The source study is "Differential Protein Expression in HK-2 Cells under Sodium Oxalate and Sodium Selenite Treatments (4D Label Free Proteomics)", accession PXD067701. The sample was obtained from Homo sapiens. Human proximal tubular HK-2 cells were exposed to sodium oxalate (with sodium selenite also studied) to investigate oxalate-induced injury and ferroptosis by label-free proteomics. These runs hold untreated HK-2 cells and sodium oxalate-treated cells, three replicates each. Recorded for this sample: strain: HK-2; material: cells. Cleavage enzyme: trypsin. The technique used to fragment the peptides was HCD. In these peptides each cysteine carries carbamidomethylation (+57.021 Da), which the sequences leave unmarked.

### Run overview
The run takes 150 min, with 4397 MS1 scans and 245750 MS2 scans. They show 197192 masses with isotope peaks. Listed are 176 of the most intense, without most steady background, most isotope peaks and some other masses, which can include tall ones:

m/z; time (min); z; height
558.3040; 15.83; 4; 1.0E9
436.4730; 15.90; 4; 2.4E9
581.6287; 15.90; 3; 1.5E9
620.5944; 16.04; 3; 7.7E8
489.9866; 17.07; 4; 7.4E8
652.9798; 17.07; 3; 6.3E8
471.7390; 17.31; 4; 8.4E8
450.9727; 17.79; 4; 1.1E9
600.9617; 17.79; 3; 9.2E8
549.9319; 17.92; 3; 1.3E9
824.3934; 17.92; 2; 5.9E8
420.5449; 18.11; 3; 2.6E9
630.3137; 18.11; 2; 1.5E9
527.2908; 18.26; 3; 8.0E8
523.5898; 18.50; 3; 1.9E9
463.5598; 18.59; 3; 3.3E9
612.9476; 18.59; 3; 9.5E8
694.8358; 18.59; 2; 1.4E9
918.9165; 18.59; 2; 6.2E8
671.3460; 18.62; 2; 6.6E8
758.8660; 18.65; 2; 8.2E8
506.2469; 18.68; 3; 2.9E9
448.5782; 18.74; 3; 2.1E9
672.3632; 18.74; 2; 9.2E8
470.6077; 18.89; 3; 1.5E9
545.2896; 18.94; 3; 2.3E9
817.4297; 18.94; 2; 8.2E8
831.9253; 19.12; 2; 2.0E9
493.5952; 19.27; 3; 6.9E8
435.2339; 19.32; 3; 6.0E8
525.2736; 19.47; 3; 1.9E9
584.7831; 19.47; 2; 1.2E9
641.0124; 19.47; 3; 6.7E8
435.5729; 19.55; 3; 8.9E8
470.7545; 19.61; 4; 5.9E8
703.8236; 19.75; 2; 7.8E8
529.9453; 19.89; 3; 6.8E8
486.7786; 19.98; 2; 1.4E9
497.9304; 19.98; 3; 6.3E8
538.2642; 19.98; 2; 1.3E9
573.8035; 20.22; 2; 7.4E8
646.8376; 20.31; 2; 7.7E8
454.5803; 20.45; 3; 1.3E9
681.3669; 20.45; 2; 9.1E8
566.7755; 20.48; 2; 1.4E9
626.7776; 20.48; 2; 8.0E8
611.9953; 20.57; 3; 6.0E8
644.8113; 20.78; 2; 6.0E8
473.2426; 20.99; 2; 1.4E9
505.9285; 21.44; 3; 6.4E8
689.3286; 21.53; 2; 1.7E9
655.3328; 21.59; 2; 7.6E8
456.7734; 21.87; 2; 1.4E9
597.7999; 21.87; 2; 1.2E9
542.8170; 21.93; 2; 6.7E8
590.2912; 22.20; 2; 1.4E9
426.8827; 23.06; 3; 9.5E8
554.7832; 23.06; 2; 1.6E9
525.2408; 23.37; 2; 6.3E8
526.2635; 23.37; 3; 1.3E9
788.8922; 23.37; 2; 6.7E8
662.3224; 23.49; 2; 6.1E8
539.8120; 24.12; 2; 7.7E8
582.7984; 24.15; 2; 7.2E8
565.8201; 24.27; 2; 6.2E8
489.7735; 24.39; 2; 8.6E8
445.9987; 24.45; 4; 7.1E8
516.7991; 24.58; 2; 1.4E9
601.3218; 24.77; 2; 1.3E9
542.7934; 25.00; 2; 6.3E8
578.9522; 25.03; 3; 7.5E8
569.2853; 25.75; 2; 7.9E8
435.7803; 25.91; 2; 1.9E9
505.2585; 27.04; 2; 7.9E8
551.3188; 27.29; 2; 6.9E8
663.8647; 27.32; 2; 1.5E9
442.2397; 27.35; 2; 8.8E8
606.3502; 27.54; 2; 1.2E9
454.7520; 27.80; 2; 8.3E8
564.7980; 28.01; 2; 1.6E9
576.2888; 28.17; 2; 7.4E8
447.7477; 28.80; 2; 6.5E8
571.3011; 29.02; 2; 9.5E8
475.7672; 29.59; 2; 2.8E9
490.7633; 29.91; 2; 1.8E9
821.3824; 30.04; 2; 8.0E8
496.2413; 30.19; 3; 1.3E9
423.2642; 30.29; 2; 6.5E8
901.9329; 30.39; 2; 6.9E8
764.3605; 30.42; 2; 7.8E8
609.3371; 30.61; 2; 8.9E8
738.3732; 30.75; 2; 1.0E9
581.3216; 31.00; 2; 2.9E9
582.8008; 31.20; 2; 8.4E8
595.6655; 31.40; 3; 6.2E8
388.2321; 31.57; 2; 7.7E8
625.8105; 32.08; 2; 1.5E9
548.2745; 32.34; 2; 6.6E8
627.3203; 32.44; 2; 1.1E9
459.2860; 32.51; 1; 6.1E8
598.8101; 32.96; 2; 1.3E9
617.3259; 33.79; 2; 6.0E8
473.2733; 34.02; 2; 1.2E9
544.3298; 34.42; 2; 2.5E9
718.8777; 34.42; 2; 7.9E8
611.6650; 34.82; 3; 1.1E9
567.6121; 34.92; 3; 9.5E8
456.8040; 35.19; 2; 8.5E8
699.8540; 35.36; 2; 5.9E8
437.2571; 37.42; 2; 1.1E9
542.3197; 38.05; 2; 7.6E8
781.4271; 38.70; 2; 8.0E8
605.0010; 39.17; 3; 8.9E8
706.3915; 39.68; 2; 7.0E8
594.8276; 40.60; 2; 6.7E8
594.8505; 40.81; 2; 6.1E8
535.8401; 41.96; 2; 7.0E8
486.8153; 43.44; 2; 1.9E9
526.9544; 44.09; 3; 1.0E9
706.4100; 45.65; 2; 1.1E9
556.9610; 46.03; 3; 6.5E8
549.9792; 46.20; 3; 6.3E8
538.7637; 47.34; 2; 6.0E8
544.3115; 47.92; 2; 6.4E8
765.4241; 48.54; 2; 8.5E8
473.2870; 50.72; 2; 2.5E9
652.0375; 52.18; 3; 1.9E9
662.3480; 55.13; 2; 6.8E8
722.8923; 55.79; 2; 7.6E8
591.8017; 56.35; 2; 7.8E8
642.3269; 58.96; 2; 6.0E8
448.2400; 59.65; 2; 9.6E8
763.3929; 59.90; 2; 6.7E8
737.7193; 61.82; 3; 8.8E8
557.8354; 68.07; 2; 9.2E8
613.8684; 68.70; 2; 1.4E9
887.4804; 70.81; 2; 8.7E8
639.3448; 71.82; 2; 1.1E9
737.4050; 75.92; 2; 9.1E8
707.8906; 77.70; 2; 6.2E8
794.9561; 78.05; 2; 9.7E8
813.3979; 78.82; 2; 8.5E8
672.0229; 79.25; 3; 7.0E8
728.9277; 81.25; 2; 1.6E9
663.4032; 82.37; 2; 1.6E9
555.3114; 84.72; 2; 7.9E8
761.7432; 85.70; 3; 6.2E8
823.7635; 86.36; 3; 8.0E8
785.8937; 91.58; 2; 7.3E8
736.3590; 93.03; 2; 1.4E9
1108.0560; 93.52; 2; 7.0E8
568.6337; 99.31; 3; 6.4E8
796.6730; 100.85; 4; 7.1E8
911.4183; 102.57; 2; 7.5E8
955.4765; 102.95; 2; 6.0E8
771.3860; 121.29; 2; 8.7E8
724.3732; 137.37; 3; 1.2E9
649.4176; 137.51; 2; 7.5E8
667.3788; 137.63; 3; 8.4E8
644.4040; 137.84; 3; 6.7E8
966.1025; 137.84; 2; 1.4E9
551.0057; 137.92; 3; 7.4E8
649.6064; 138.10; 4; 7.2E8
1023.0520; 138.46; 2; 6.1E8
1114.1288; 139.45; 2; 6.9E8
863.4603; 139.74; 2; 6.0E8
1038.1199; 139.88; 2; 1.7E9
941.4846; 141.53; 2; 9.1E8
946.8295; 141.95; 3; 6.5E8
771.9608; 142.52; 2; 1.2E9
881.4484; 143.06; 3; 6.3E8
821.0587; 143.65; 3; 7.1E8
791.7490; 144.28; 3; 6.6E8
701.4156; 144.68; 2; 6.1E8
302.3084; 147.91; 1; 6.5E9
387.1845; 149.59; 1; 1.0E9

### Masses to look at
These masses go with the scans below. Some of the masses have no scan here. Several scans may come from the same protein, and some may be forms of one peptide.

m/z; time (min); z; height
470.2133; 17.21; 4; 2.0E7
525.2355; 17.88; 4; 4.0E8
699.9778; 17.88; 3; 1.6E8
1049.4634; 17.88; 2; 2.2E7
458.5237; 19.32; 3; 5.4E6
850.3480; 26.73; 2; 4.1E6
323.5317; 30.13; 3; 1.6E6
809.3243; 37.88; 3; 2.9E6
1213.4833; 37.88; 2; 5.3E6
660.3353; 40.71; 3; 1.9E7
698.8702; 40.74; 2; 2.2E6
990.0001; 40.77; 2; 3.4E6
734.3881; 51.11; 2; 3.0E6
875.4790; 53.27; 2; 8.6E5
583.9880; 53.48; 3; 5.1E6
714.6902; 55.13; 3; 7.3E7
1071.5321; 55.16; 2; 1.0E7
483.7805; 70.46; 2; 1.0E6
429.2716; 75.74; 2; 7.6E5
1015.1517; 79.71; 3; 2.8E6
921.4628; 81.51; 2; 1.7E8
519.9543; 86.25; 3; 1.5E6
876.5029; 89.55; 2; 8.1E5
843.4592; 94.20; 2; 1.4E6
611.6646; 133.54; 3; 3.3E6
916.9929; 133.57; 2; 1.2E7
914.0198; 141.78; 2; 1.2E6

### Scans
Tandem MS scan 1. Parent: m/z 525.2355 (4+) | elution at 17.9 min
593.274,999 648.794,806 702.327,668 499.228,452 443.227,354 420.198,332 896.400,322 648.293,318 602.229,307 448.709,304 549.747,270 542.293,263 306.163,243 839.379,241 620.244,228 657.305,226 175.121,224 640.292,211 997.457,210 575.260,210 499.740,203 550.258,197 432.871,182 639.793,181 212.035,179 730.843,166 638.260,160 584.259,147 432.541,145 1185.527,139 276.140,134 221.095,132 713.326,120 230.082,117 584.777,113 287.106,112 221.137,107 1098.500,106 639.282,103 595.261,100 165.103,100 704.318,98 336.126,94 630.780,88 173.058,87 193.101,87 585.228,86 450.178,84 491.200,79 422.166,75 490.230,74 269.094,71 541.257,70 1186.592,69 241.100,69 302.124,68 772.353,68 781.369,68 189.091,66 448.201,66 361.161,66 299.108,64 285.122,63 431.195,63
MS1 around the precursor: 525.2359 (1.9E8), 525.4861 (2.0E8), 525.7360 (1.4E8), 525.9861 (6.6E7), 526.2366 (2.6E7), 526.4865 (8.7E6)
Peak annotations:
y1 +R	175.121
y2 +M	306.163
y3 +H	443.227
y4 +V	542.293
y5 +C	702.327
y6 +H	839.379
y6++	420.198
y7 +G	896.400
y7++	448.709
y8 +T	997.457
y8++	499.228
y9 +T	1098.500
y9++	549.747
y10 +S	1185.527
y10++	593.274
y11++ +Q	657.305
y12++ +F	730.843
y13++ +T	781.369
y14+++ +S	550.258
b2 +YG	221.095
b3 +D	336.126
b7	638.260
y8-H2O++	490.230
y10-H2O++	584.259
y11-H2O++	648.293
y11-NH3++	648.794
y13-H2O++	772.353
b7-H2O	620.244
a2	193.101
internal GD	173.058
internal ST	189.091
internal GDG	230.082
Hits:
* YGDGGSTFQSTTGHCVHMR - firm

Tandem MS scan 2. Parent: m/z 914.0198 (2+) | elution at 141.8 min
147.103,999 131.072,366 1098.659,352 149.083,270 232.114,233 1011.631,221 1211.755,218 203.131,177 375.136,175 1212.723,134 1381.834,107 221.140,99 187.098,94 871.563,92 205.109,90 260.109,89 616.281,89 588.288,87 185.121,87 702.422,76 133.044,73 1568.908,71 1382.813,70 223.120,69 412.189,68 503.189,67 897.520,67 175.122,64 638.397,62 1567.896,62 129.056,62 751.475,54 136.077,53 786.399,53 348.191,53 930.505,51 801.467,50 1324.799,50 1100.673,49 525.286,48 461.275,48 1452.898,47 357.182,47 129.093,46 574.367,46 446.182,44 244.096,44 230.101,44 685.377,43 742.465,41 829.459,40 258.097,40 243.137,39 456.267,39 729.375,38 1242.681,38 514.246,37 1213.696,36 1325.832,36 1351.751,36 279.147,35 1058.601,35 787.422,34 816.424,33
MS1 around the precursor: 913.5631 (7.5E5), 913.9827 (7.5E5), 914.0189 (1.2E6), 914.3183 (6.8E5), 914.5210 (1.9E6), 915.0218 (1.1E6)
Peak annotations:
y3 +NSK	348.191
y4 +L	461.275
y5 +L	574.367
y6 +Q	702.422
y7 +V	801.467
y9 +PL	1011.631
y10 +S	1098.659
y11 +I	1211.755
y12 +L	1324.799
y13 +G	1381.834
y14 +A	1452.898
y15 +D	1567.896
b2 +CV	260.109
b3 +D	375.136
b4 +A	446.182
b5 +G	503.189
b6 +L	616.281
b7 +I	729.375
y6-NH3	685.377
a1	133.044
a2	232.114
a6	588.288
internal DAG	244.096
internal DAGL	357.182
y15 M+1	1568.908
Hits:
* CVDAGLISPLVQLLNSK - firm

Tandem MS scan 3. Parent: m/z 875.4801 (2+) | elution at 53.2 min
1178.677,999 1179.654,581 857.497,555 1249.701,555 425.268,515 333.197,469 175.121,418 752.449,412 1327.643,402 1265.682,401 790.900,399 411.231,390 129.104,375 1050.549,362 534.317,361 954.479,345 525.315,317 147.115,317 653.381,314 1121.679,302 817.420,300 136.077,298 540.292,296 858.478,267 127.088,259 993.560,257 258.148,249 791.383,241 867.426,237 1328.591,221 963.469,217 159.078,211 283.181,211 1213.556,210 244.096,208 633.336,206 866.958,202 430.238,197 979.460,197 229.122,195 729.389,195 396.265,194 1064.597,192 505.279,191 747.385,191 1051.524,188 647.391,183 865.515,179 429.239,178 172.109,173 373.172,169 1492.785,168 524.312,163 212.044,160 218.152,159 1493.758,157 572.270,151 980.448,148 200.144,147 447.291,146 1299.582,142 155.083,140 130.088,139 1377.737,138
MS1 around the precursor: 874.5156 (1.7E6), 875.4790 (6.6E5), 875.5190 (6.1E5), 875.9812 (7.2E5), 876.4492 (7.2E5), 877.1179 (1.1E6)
Peak annotations:
y1 +R	175.121
y3 +HL	425.268
y4 +D	540.292
y5 +I	653.381
y6 +V	752.449
y7 +I	865.515
y11	1178.677
y12 +A	1249.701
y13 +Q	1377.737
y14 +D	1492.785
b2 +SA	159.078
b3 +V	258.148
b4 +D	373.172
b6 +QA	572.270
y9-NH3++	524.312
prec-NH3++	866.958
Hits:
* SAVDQAGGAQIVIDHLR - firm

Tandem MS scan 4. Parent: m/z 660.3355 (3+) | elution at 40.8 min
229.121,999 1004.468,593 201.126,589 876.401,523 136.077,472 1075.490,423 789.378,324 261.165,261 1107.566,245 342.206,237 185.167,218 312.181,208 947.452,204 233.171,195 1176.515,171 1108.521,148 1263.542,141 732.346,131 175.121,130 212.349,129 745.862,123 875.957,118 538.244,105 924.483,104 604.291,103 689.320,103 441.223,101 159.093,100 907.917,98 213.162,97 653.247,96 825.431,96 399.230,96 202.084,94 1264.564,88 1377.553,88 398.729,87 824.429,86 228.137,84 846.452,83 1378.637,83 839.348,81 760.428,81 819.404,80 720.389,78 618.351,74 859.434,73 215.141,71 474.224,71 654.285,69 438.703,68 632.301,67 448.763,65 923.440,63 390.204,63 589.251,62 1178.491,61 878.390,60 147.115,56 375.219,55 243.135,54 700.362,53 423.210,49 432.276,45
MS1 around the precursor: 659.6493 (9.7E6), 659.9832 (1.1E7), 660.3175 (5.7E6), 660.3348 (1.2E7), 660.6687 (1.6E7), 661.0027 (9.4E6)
Peak annotations:
y1 +R	175.121
y2 +H	312.181
y3 +E	441.223
y4 +Y	604.291
y6 +GA	732.346
y7 +G	789.378
y8 +S	876.401
y8++	438.703
y9 +A	947.452
y9++	474.224
y10 +G	1004.468
y11 +A	1075.490
y11++	538.244
y13++ +ST	632.301
y14++ +N	689.320
y15++ +L	745.862
y16++ +F	819.404
b2 +VE	229.121
b3 +L	342.206
y3-H2O	423.210
a2	201.126
internal NS	202.084
internal EL-CO	215.141
internal LN	228.137
internal EL	243.135
internal LF	261.165
internal ELF	390.204
Y immonium	136.077
Hits:
* VELFLNSTAGASGGAYEHR - firm

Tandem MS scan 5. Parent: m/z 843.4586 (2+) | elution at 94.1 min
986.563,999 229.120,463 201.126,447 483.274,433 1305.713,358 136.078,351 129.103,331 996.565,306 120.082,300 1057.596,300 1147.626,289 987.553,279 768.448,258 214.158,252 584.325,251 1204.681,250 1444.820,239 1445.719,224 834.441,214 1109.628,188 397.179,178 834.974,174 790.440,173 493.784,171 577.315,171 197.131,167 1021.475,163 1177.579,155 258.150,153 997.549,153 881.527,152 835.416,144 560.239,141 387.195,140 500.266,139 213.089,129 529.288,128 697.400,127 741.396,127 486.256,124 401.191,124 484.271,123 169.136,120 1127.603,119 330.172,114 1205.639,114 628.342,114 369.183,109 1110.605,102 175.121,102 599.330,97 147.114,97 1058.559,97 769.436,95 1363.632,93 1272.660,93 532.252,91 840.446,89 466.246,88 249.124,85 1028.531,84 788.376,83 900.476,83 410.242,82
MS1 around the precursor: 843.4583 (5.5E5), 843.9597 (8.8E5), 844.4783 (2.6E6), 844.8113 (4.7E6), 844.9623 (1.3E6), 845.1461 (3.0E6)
Peak annotations:
y1 +R	175.121
y4 +PPN	483.274
y5 +T	584.325
y6 +I	697.400
y7 +A	768.448
y8 +I	881.527
y9 +D	996.565
y10 +L	1109.628
y3-NH3	369.183
y4-NH3	466.246
y11-NH3++	628.342
b4-NH3	397.179
b5-NH3	560.239
a2	214.158
prec-H2O++	834.441
Y immonium	136.078
Hits:
* QIGDYLDIAITPPNR - firm

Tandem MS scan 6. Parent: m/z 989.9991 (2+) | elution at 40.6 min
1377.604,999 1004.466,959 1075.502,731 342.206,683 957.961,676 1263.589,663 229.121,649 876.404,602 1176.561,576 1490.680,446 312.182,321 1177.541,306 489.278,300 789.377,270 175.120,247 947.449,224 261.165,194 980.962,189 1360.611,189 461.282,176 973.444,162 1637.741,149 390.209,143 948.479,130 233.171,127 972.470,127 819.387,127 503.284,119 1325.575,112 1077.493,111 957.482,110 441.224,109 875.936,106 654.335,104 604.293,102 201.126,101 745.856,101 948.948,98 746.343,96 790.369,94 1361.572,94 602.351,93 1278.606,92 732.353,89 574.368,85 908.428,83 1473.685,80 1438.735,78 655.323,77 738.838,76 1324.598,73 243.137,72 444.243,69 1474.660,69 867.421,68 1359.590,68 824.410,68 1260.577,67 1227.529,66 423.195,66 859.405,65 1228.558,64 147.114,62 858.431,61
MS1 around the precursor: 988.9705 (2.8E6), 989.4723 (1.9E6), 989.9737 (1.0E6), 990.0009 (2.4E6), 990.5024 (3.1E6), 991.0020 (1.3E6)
Same neutral mass as scan 4, at another charge and at about the same time. The peaks in common include scan 4's y6, y7, y8, y9, y10, y11, y15++ and y16++.
Peak annotations:
y1 +R	175.120
y2 +H	312.182
y3 +E	441.224
y4 +Y	604.293
y6 +GA	732.353
y7 +G	789.377
y8 +S	876.404
y9 +A	947.449
y10 +G	1004.466
y11 +A	1075.502
y12 +T	1176.561
y13 +S	1263.589
y14 +N	1377.604
y15 +L	1490.680
y15++	745.856
y16 +F	1637.741
y16++	819.387
y17++ +L	875.936
b2 +VE	229.121
b3 +L	342.206
b4 +F	489.278
b5 +L	602.351
y14-H2O	1359.590
y14-NH3	1360.611
y15-NH3	1473.685
y17-NH3++	867.421
a2	201.126
a4	461.282
a5	574.368
prec-H2O++	980.962
internal EL	243.137
internal ELF	390.209
Hits:
* VELFLNSTAGASGGAYEHR - firm

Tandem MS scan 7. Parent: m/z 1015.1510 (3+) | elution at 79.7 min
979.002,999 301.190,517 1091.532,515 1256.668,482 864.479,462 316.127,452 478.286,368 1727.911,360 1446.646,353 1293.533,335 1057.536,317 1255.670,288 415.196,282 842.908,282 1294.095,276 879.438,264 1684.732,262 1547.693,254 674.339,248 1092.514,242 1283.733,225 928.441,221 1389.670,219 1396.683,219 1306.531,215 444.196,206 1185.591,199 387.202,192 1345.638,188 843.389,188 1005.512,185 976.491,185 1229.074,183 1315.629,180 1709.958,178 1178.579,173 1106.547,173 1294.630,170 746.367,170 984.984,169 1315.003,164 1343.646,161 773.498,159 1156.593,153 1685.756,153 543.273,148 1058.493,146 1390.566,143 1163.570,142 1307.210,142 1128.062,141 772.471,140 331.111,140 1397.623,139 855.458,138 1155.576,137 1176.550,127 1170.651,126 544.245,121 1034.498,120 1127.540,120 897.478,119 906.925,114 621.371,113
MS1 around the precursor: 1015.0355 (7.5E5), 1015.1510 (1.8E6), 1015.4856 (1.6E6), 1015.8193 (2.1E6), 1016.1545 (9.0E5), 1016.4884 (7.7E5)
Peak annotations:
y4	478.286
y8	879.438
y10 +PD	1091.532
y14	1446.646
y15 +T	1547.693
y17++ +K[Carbamyl]H	928.441
y18++ +L	984.984
y19++ +V	1034.498
y20++ +W	1127.540
b3 +SNN	316.127
b4 +V	415.196
b5 +E	544.245
y21-NH3++	1176.550
a4	387.202
Hits:
* SNNVEMDWVLK[Carbamyl]HTGPNSPDTANDGFVR - tentative

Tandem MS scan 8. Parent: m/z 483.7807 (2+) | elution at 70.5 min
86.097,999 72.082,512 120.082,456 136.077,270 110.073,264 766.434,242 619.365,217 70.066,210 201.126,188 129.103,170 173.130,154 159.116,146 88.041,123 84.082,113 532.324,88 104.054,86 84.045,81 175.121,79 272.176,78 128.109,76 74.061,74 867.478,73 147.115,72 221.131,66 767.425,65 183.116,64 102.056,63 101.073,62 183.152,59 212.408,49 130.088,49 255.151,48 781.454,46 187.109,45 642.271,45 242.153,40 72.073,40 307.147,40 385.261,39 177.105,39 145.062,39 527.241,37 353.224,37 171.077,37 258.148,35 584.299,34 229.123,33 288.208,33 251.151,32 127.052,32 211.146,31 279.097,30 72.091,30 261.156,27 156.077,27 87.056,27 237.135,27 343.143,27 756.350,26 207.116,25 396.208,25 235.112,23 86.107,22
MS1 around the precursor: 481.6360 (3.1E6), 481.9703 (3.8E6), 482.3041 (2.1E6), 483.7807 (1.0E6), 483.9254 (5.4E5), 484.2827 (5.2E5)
Peak annotations:
y1 +R	175.121
y2 +P	272.176
y3 +I	385.261
y5 +SF	619.365
y6 +F	766.434
y7 +T	867.478
b2 +VT	201.126
y2-NH3	255.151
b2-H2O	183.116
a2	173.130
internal IP-CO	183.152
internal FS-CO	207.116
internal IP	211.146
internal FS	235.112
P immonium	70.066
V immonium	72.082
T immonium	74.061
L/I immonium	86.097
F immonium	120.082
Hits:
* VTFSFIPR - firm

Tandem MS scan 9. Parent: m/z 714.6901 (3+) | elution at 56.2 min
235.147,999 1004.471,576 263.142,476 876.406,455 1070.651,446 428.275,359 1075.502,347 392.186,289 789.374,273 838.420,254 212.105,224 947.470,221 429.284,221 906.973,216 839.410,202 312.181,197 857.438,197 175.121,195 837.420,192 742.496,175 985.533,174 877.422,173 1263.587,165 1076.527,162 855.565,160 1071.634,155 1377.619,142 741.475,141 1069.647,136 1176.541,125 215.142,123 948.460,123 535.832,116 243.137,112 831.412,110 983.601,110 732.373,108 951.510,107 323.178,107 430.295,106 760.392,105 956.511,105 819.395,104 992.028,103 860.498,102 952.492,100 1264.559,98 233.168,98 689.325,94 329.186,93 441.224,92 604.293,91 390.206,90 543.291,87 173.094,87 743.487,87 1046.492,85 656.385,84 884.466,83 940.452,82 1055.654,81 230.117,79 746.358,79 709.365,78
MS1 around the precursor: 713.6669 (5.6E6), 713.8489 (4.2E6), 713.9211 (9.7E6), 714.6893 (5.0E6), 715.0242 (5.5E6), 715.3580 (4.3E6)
Compared with scan 4, this peptide measures about 163.06 Da heavier. The peaks in common include that scan's y3, y4, y7, y8, y10, y11, y14++ and y16++. Moved by the same mass: scan 4's b2 to 392.186 (b3 here).
Peak annotations:
y1 +R	175.121
y2 +H	312.181
y3 +E	441.224
y4 +Y	604.293
y7 +GGA	789.374
y8 +S	876.406
y10 +GA	1004.471
y11 +A	1075.502
y12 +T	1176.541
y13 +S	1263.587
y14 +N	1377.619
y14++	689.325
y16++ +FL	819.395
y18++ +EL	940.452
b2 +YV	263.142
b3 +E	392.186
a2	235.147
internal TA	173.094
internal TAG-H2O	212.105
internal EL-CO	215.142
internal TAG	230.117
internal EL	243.137
internal ELF	390.206
Hits:
* YVELFLNSTAGASGGAYEHR - firm

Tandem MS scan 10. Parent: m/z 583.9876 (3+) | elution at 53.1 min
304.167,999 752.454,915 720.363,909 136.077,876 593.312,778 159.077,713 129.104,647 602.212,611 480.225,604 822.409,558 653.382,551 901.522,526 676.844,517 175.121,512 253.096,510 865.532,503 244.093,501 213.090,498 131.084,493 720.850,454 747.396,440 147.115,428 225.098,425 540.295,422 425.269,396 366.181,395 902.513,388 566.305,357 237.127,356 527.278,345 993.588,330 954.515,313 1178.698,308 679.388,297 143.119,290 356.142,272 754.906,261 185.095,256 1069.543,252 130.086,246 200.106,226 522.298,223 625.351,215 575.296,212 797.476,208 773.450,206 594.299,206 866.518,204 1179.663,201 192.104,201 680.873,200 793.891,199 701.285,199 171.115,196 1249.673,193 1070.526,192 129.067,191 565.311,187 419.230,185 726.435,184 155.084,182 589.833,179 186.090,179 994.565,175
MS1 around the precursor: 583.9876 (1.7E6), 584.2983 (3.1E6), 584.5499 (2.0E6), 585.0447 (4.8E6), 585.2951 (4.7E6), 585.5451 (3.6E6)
Same neutral mass as scan 3, at another charge and at about the same time. Recurring here: scan 3's b2, y1, y3, y4, y5, y6 and y7.
Peak annotations:
y1 +R	175.121
y3 +HL	425.269
y4 +D	540.295
y5 +I	653.382
y6 +V	752.454
y7 +I	865.532
y8 +Q	993.588
y11++ +GGA	589.833
y12++ +A	625.351
b2 +SA	159.077
y13-NH3++	680.873
a2	131.084
internal AGG	186.090
internal IDH	366.181
Hits:
* SAVDQAGGAQIVIDHLR - firm

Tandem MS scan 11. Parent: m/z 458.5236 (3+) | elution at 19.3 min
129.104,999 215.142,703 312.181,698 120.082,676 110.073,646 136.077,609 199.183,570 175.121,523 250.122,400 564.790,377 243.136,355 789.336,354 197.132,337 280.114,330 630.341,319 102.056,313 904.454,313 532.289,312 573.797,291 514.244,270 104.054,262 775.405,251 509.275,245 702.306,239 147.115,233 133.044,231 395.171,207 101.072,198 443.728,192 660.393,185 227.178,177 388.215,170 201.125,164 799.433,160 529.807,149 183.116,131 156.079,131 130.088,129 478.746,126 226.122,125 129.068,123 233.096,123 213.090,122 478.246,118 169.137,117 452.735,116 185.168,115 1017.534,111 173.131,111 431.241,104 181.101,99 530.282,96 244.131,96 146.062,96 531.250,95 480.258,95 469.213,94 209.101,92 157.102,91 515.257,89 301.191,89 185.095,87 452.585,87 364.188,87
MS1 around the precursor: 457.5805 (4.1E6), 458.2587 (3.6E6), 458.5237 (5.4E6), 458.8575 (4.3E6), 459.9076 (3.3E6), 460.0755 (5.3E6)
Peak annotations:
y1 +R	175.121
y2 +H	312.181
y4 +SD	514.244
y6 +GM	702.306
y7 +S	789.336
y7++	395.171
a2	250.122
M immonium	104.054
H immonium	110.073
F immonium	120.082
C(cam) immonium	133.044
Y immonium	136.077
Hits:
* NYCFSGMSDHR - firm

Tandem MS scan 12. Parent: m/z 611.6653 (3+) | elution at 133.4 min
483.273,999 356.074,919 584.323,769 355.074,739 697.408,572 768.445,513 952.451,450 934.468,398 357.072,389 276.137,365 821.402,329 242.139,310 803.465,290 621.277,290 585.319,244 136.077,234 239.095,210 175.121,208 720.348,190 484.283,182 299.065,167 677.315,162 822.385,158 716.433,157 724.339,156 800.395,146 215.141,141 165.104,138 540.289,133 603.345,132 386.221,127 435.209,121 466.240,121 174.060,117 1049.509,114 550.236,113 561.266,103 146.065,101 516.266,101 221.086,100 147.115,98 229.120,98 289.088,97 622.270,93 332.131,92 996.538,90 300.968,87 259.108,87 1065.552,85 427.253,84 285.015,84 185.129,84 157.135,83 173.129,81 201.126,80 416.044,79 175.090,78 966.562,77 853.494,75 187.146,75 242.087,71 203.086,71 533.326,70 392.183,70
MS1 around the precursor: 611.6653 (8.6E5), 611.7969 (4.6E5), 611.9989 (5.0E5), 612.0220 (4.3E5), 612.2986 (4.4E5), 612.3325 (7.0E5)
Compared with scan 5, the neutral mass is about 147.07 Da heavier. The peaks in common include that scan's y1, y4, y5, y6 and y7.
Peak annotations:
y1 +R	175.121
y3 +PN	386.221
y4 +P	483.273
y4++	242.139
y5 +T	584.323
y6 +I	697.408
y7 +A	768.445
b2 +FQ	276.137
b6	724.339
b8 +LD	952.451
b2-NH3	259.108
internal DYL	392.183
Y immonium	136.077
Hits:
* FQIGDYLDIAITPPNR - firm

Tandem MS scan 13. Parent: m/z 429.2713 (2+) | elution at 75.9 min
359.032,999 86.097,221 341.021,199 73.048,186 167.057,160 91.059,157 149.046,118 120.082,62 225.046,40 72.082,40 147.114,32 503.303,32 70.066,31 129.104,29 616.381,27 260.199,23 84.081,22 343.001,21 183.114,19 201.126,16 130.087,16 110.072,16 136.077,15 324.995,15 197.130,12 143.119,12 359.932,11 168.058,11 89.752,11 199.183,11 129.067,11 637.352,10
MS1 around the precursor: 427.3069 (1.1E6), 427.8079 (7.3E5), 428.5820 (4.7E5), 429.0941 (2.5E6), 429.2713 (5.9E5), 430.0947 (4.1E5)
Peak annotations:
y1 +K	147.114
y2 +L	260.199
y4 +GW	503.303
y5 +I	616.381
b2 +AG	129.067
y1-H2O	129.104
y1-NH3	130.087
K-NH3 immonium	84.081
L/I immonium	86.097
Hits:
* AGLIGWLK - good

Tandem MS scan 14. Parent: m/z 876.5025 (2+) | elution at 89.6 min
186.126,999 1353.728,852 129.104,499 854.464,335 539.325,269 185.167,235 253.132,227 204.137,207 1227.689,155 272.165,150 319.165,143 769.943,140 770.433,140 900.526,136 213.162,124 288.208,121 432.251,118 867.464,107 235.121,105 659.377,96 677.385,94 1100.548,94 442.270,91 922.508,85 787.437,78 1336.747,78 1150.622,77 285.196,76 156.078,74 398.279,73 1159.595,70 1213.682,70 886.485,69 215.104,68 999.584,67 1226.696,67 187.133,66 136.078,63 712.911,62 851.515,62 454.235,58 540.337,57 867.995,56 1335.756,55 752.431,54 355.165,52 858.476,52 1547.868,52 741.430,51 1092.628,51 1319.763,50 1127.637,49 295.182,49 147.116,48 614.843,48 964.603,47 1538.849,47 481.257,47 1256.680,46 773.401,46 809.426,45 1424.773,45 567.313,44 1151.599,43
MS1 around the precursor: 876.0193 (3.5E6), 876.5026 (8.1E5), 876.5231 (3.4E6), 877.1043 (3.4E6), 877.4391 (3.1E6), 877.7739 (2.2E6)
Peak annotations:
y1 +K	147.116
y4 +PPT	442.270
y5 +P	539.325
y10++	614.843
y12 +PV	1424.773
y12++	712.911
b2 +DV	215.104
b10	1213.682
y1-H2O	129.104
prec-NH3++	867.995
Y immonium	136.078
Hits:
* DVIPVHYYLIPPPTK - tentative

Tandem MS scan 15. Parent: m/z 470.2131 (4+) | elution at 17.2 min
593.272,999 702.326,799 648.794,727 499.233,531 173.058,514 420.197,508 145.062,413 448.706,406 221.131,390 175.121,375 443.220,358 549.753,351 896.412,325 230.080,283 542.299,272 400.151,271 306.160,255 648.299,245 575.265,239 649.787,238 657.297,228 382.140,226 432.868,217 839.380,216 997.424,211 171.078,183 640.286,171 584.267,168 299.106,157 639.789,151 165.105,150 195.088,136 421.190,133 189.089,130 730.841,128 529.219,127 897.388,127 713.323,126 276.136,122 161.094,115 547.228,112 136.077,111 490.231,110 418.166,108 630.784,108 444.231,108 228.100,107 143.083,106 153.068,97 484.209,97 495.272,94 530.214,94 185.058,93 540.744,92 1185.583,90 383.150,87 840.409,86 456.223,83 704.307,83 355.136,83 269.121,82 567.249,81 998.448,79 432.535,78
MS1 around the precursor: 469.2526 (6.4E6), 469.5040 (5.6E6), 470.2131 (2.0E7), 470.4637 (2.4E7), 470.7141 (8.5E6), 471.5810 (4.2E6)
Against scan 1, the neutral mass is about 220.09 Da lighter. Recurring here: that scan's y6++, y7, y7++, y8++, y9++, y10++, y11++ and y12++. Shifted by that mass: scan 1's b7 to 418.166 (b5 here).
Peak annotations:
y1 +R	175.121
y2 +M	306.160
y3 +H	443.220
y4 +V	542.299
y5 +C	702.326
y6 +H	839.380
y6++	420.197
y7 +G	896.412
y7++	448.706
y8++ +T	499.233
y9++ +T	549.753
y10++ +S	593.272
y11++ +Q	657.297
y12++ +F	730.841
b2 +DG	173.058
b3 +G	230.080
b5 +ST	418.166
y8-H2O++	490.231
y9-H2O++	540.744
y10-H2O++	584.267
y11-H2O++	648.299
y11-NH3++	648.794
b4-H2O	299.106
b5-H2O	400.151
b6-H2O	547.228
a2	145.062
internal ST-CO	161.094
internal ST-H2O	171.078
internal ST	189.089
internal GH	195.088
internal FQ	276.136
Hits:
* DGGSTFQSTTGHCVHMR - firm

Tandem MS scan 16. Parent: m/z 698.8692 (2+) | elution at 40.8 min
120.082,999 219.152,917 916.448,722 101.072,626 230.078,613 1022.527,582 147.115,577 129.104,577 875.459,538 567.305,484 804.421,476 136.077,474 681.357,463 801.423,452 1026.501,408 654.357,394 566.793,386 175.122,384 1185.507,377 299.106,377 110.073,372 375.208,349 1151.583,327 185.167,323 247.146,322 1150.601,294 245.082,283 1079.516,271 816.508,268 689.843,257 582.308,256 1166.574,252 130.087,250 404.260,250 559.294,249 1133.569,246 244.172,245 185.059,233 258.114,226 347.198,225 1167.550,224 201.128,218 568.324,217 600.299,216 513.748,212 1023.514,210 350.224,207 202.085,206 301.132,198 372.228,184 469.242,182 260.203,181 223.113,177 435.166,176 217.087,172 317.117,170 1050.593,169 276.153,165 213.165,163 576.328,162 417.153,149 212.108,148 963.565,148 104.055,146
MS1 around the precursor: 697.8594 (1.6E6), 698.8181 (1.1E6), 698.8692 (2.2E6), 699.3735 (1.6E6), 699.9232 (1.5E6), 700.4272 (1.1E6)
Peak annotations:
y1 +K	147.115
y3 +AE	347.198
y7	804.421
y8 +A	875.459
y9 +F	1022.527
b2 +FV	247.146
b3 +Q	375.208
y1-H2O	129.104
y1-NH3	130.087
y10-NH3	1133.569
y10-H2O++	566.793
a2	219.152
Q immonium	101.072
F immonium	120.082
Hits:
* FVQFASQEIAEK - tentative
* FVQFASQELAEK - tentative

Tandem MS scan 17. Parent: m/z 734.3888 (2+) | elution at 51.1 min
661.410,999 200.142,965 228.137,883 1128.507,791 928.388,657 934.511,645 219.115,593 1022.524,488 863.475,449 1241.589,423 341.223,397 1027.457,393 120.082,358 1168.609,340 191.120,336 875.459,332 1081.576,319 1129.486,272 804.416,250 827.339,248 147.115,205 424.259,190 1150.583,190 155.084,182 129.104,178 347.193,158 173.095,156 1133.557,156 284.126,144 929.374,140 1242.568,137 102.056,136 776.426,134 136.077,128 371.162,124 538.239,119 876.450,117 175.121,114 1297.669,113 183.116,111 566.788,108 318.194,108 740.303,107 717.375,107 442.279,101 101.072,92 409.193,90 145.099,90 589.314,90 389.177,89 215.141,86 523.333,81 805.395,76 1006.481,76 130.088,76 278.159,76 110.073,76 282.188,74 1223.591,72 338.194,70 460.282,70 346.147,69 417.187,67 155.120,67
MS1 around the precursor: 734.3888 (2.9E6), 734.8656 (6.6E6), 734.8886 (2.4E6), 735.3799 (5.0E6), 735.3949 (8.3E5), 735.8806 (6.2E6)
Peak annotations:
y1 +K	147.115
y3 +AE	347.193
y4 +I	460.282
y5 +E	589.314
y6 +Q	717.375
y7 +S	804.416
y8 +A	875.459
y9 +F	1022.524
y10 +Q	1150.583
b2 +AF	219.115
y1-H2O	129.104
y1-NH3	130.088
y10-NH3	1133.557
y10-H2O++	566.788
a2	191.120
Q immonium	101.072
E immonium	102.056
F immonium	120.082
Hits:
* AFVQFASQEIAEK - tentative
* AFVQFASQELAEK - tentative

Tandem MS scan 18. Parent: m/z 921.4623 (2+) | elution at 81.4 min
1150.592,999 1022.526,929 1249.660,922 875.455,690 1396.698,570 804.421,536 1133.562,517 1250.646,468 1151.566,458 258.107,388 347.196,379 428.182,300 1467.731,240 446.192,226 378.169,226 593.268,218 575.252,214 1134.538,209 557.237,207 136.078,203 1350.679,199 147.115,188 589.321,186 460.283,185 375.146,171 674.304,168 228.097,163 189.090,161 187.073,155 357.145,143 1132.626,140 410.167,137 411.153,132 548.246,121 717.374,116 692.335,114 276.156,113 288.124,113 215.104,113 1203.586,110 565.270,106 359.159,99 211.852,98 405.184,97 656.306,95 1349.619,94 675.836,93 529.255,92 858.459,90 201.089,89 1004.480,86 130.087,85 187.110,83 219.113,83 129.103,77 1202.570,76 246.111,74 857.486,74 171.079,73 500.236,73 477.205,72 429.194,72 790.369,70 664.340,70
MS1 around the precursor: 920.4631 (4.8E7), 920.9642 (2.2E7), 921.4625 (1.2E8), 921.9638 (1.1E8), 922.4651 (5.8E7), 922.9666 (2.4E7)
Peak annotations:
y1 +K	147.115
y2 +E	276.156
y3 +A	347.196
y4 +I	460.283
y5 +E	589.321
y6 +Q	717.374
y7 +S	804.421
y8 +A	875.455
y9 +F	1022.526
y10 +Q	1150.592
y11 +V	1249.660
y12 +F	1396.698
y13 +A	1467.731
b2 +ST	189.090
b3 +G	246.111
b4 +E	375.146
b5 +A	446.192
b6 +F	593.268
b7 +V	692.335
y1-H2O	129.103
y1-NH3	130.087
y10-NH3	1133.562
b2-H2O	171.079
b3-H2O	228.097
b4-H2O	357.145
b5-H2O	428.182
b6-H2O	575.252
a6	565.270
a7	664.340
internal GE	187.073
internal EA	201.089
internal AF	219.113
internal TGE	288.124
internal TGEA	359.159
internal GEAF	405.184
Hits:
* STGEAFVQFASQEIAEK - firm

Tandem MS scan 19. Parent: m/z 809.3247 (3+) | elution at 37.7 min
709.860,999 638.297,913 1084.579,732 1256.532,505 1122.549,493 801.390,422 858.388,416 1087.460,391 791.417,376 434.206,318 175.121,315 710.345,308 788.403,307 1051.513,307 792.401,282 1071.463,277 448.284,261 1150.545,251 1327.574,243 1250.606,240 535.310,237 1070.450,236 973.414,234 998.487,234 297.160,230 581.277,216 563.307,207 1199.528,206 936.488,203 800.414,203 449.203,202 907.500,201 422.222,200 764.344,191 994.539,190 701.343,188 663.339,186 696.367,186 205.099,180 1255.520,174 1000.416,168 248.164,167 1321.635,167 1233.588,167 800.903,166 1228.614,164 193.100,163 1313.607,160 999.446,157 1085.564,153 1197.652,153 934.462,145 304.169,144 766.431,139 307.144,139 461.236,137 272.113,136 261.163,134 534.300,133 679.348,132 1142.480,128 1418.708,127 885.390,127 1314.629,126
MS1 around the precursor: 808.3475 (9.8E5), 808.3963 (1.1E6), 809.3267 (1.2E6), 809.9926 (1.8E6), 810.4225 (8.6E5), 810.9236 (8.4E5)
Peak annotations:
y1 +R	175.121
y4 +GSD	434.206
y5 +F	581.277
y6 +G	638.297
y8 +GY	858.388
y9 +D	973.414
y10 +N	1087.460
Hits:
* GGGYGGYDDYNGYNDGYGFGSDR - good

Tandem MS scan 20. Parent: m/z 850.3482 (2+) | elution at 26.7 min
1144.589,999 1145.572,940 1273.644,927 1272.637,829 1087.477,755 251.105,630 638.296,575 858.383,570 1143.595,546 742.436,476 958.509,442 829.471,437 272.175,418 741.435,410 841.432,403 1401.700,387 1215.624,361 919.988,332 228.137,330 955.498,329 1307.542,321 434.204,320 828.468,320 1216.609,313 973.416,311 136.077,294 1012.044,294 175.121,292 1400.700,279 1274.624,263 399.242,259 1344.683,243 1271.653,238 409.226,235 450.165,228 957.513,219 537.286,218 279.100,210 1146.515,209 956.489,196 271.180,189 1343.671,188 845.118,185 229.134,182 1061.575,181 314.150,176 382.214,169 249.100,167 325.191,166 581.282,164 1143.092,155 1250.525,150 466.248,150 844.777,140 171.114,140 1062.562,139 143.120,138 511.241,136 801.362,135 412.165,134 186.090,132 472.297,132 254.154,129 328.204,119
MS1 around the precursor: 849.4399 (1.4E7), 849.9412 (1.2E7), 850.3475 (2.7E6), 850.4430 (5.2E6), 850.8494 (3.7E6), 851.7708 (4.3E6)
Against scan 19, this peptide measures about 726.27 Da lighter. Shared peaks include scan 19's y1, y4, y6, y8 and y9.
Peak annotations:
y1 +R	175.121
y4 +GSD	434.204
y6 +GF	638.296
y7 +Y	801.362
y8 +G	858.383
y9 +D	973.416
y11 +YN	1250.525
y12 +G	1307.542
b2 +DY	279.100
b4 +NG	450.165
a2	251.105
Y immonium	136.077
Hits:
* DYNGYNDGYGFGSDR - firm

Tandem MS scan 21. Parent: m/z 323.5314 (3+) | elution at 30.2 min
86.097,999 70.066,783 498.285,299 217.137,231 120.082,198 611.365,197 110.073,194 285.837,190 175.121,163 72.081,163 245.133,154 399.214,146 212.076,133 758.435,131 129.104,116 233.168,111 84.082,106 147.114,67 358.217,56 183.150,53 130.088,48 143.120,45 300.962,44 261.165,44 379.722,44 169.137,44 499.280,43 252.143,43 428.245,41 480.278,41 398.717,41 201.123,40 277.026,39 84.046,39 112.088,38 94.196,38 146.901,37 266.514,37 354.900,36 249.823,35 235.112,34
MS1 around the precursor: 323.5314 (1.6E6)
Peak annotations:
y1 +R	175.121
y3 +SH	399.214
y4 +V	498.285
y5 +I	611.365
y6 +F	758.435
y6++	379.722
y7++ +P	428.245
y7+++	285.837
b3 +LPF	358.217
y4-H2O	480.278
a2	183.150
internal PF-CO	217.137
internal PF	245.133
P immonium	70.066
V immonium	72.081
L/I immonium	86.097
H immonium	110.073
R-NH3 immonium	112.088
F immonium	120.082
Hits:
* LPFIVSHR - firm

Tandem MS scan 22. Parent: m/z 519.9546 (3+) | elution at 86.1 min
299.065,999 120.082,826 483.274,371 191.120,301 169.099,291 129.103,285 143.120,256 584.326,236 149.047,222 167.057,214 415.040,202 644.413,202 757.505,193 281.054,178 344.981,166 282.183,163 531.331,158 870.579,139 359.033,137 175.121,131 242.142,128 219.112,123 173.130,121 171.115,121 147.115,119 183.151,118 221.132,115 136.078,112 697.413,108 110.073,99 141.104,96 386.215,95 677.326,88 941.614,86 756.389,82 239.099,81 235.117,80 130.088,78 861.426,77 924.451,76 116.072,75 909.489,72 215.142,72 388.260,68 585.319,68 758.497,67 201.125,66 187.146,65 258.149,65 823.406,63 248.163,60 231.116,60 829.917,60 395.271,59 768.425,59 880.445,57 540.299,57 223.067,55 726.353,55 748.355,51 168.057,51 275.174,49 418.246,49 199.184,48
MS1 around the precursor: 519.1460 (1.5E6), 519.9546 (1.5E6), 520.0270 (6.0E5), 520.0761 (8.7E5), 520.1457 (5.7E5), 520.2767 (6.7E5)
Compared with scan 5, the neutral mass is about 128.06 Da lighter. The peaks in common include scan 5's y1, y4, y5 and y6.
Peak annotations:
y1 +R	175.121
y3 +PN	386.215
y4 +P	483.274
y4++	242.142
y5 +T	584.326
y6 +I	697.413
y7 +A	768.425
b2 +IG	171.115
b6	677.326
b8 +IA	861.426
a2	143.120
a3	258.149
Y immonium	136.078
Hits:
* IGDYLDIAITPPNR - firm

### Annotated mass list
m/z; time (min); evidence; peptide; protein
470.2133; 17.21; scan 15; DGGSTFQSTTGHCVHMR; HNRNPH1
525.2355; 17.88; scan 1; YGDGGSTFQSTTGHCVHMR; HNRNPH1
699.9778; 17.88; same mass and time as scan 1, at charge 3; YGDGGSTFQSTTGHCVHMR; HNRNPH1
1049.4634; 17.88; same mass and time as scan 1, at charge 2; YGDGGSTFQSTTGHCVHMR; HNRNPH1
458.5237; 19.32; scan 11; NYCFSGMSDHR; HNRNPH1 (or a close relative)
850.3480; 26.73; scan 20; DYNGYNDGYGFGSDR; HNRNPH1
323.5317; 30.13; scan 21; LPFIVSHR; TPP2
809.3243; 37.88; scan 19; GGGYGGYDDYNGYNDGYGFGSDR; HNRNPH1
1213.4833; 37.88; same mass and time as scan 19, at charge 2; GGGYGGYDDYNGYNDGYGFGSDR; HNRNPH1
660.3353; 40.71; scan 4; VELFLNSTAGASGGAYEHR; HNRNPH1
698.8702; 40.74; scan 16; FVQFASQEIAEK (I or L uncertain); HNRNPH1 (or a close relative)
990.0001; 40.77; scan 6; VELFLNSTAGASGGAYEHR; HNRNPH1
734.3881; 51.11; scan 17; AFVQFASQEIAEK (I or L uncertain); HNRNPH1 (or a close relative)
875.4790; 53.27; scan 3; SAVDQAGGAQIVIDHLR; RAP1GDS1
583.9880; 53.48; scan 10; SAVDQAGGAQIVIDHLR; RAP1GDS1
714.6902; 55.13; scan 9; YVELFLNSTAGASGGAYEHR; HNRNPH1
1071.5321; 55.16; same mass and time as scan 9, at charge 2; YVELFLNSTAGASGGAYEHR; HNRNPH1
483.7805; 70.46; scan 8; VTFSFIPR; URB1
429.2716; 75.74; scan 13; AGLIGWLK; URB1
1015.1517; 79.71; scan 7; SNNVEMDWVLK[Carbamyl]HTGPNSPDTANDGFVR (only a guess); HNRNPH1, if the peptide is right
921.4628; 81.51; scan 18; STGEAFVQFASQEIAEK; HNRNPH1 (or a close relative)
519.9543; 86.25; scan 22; IGDYLDIAITPPNR; SAP18
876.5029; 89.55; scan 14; DVIPVHYYLIPPPTK (uncertain); TPP2, if the peptide is right
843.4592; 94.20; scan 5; QIGDYLDIAITPPNR; SAP18
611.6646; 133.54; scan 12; FQIGDYLDIAITPPNR; SAP18
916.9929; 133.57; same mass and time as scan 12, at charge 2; FQIGDYLDIAITPPNR; SAP18
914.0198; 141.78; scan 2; CVDAGLISPLVQLLNSK; RAP1GDS1

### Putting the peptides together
- Scans 1, 4, 6, 9, 11, 15, 16, 17, 18, 19 and 20: 10 peptides of Heterogeneous nuclear ribonucleoprotein H (HNRNPH1, P31943). These scans cover residues 151-167, 237-259, 265-294 and 356-375 of its 449 residues. 4 of the peptides could also come from a close relative. Scan 7 may belong here too.
- Scans 2, 3 and 10: 2 peptides of Rap1 GTPase-GDP dissociation stimulator 1 (RAP1GDS1, P52306). These scans cover residues 85-101 and 125-141 of its 607 residues.
- Scans 5, 12 and 22: 3 peptides of Histone deacetylase complex subunit SAP18 (SAP18, O00422). These scans cover residues 127-142 of its 153 residues.
- Scans 8 and 13: 2 peptides of Nucleolar pre-ribosomal-associated protein 1 (URB1, O60287). These scans cover residues 378-385 and 2119-2126 of its 2271 residues.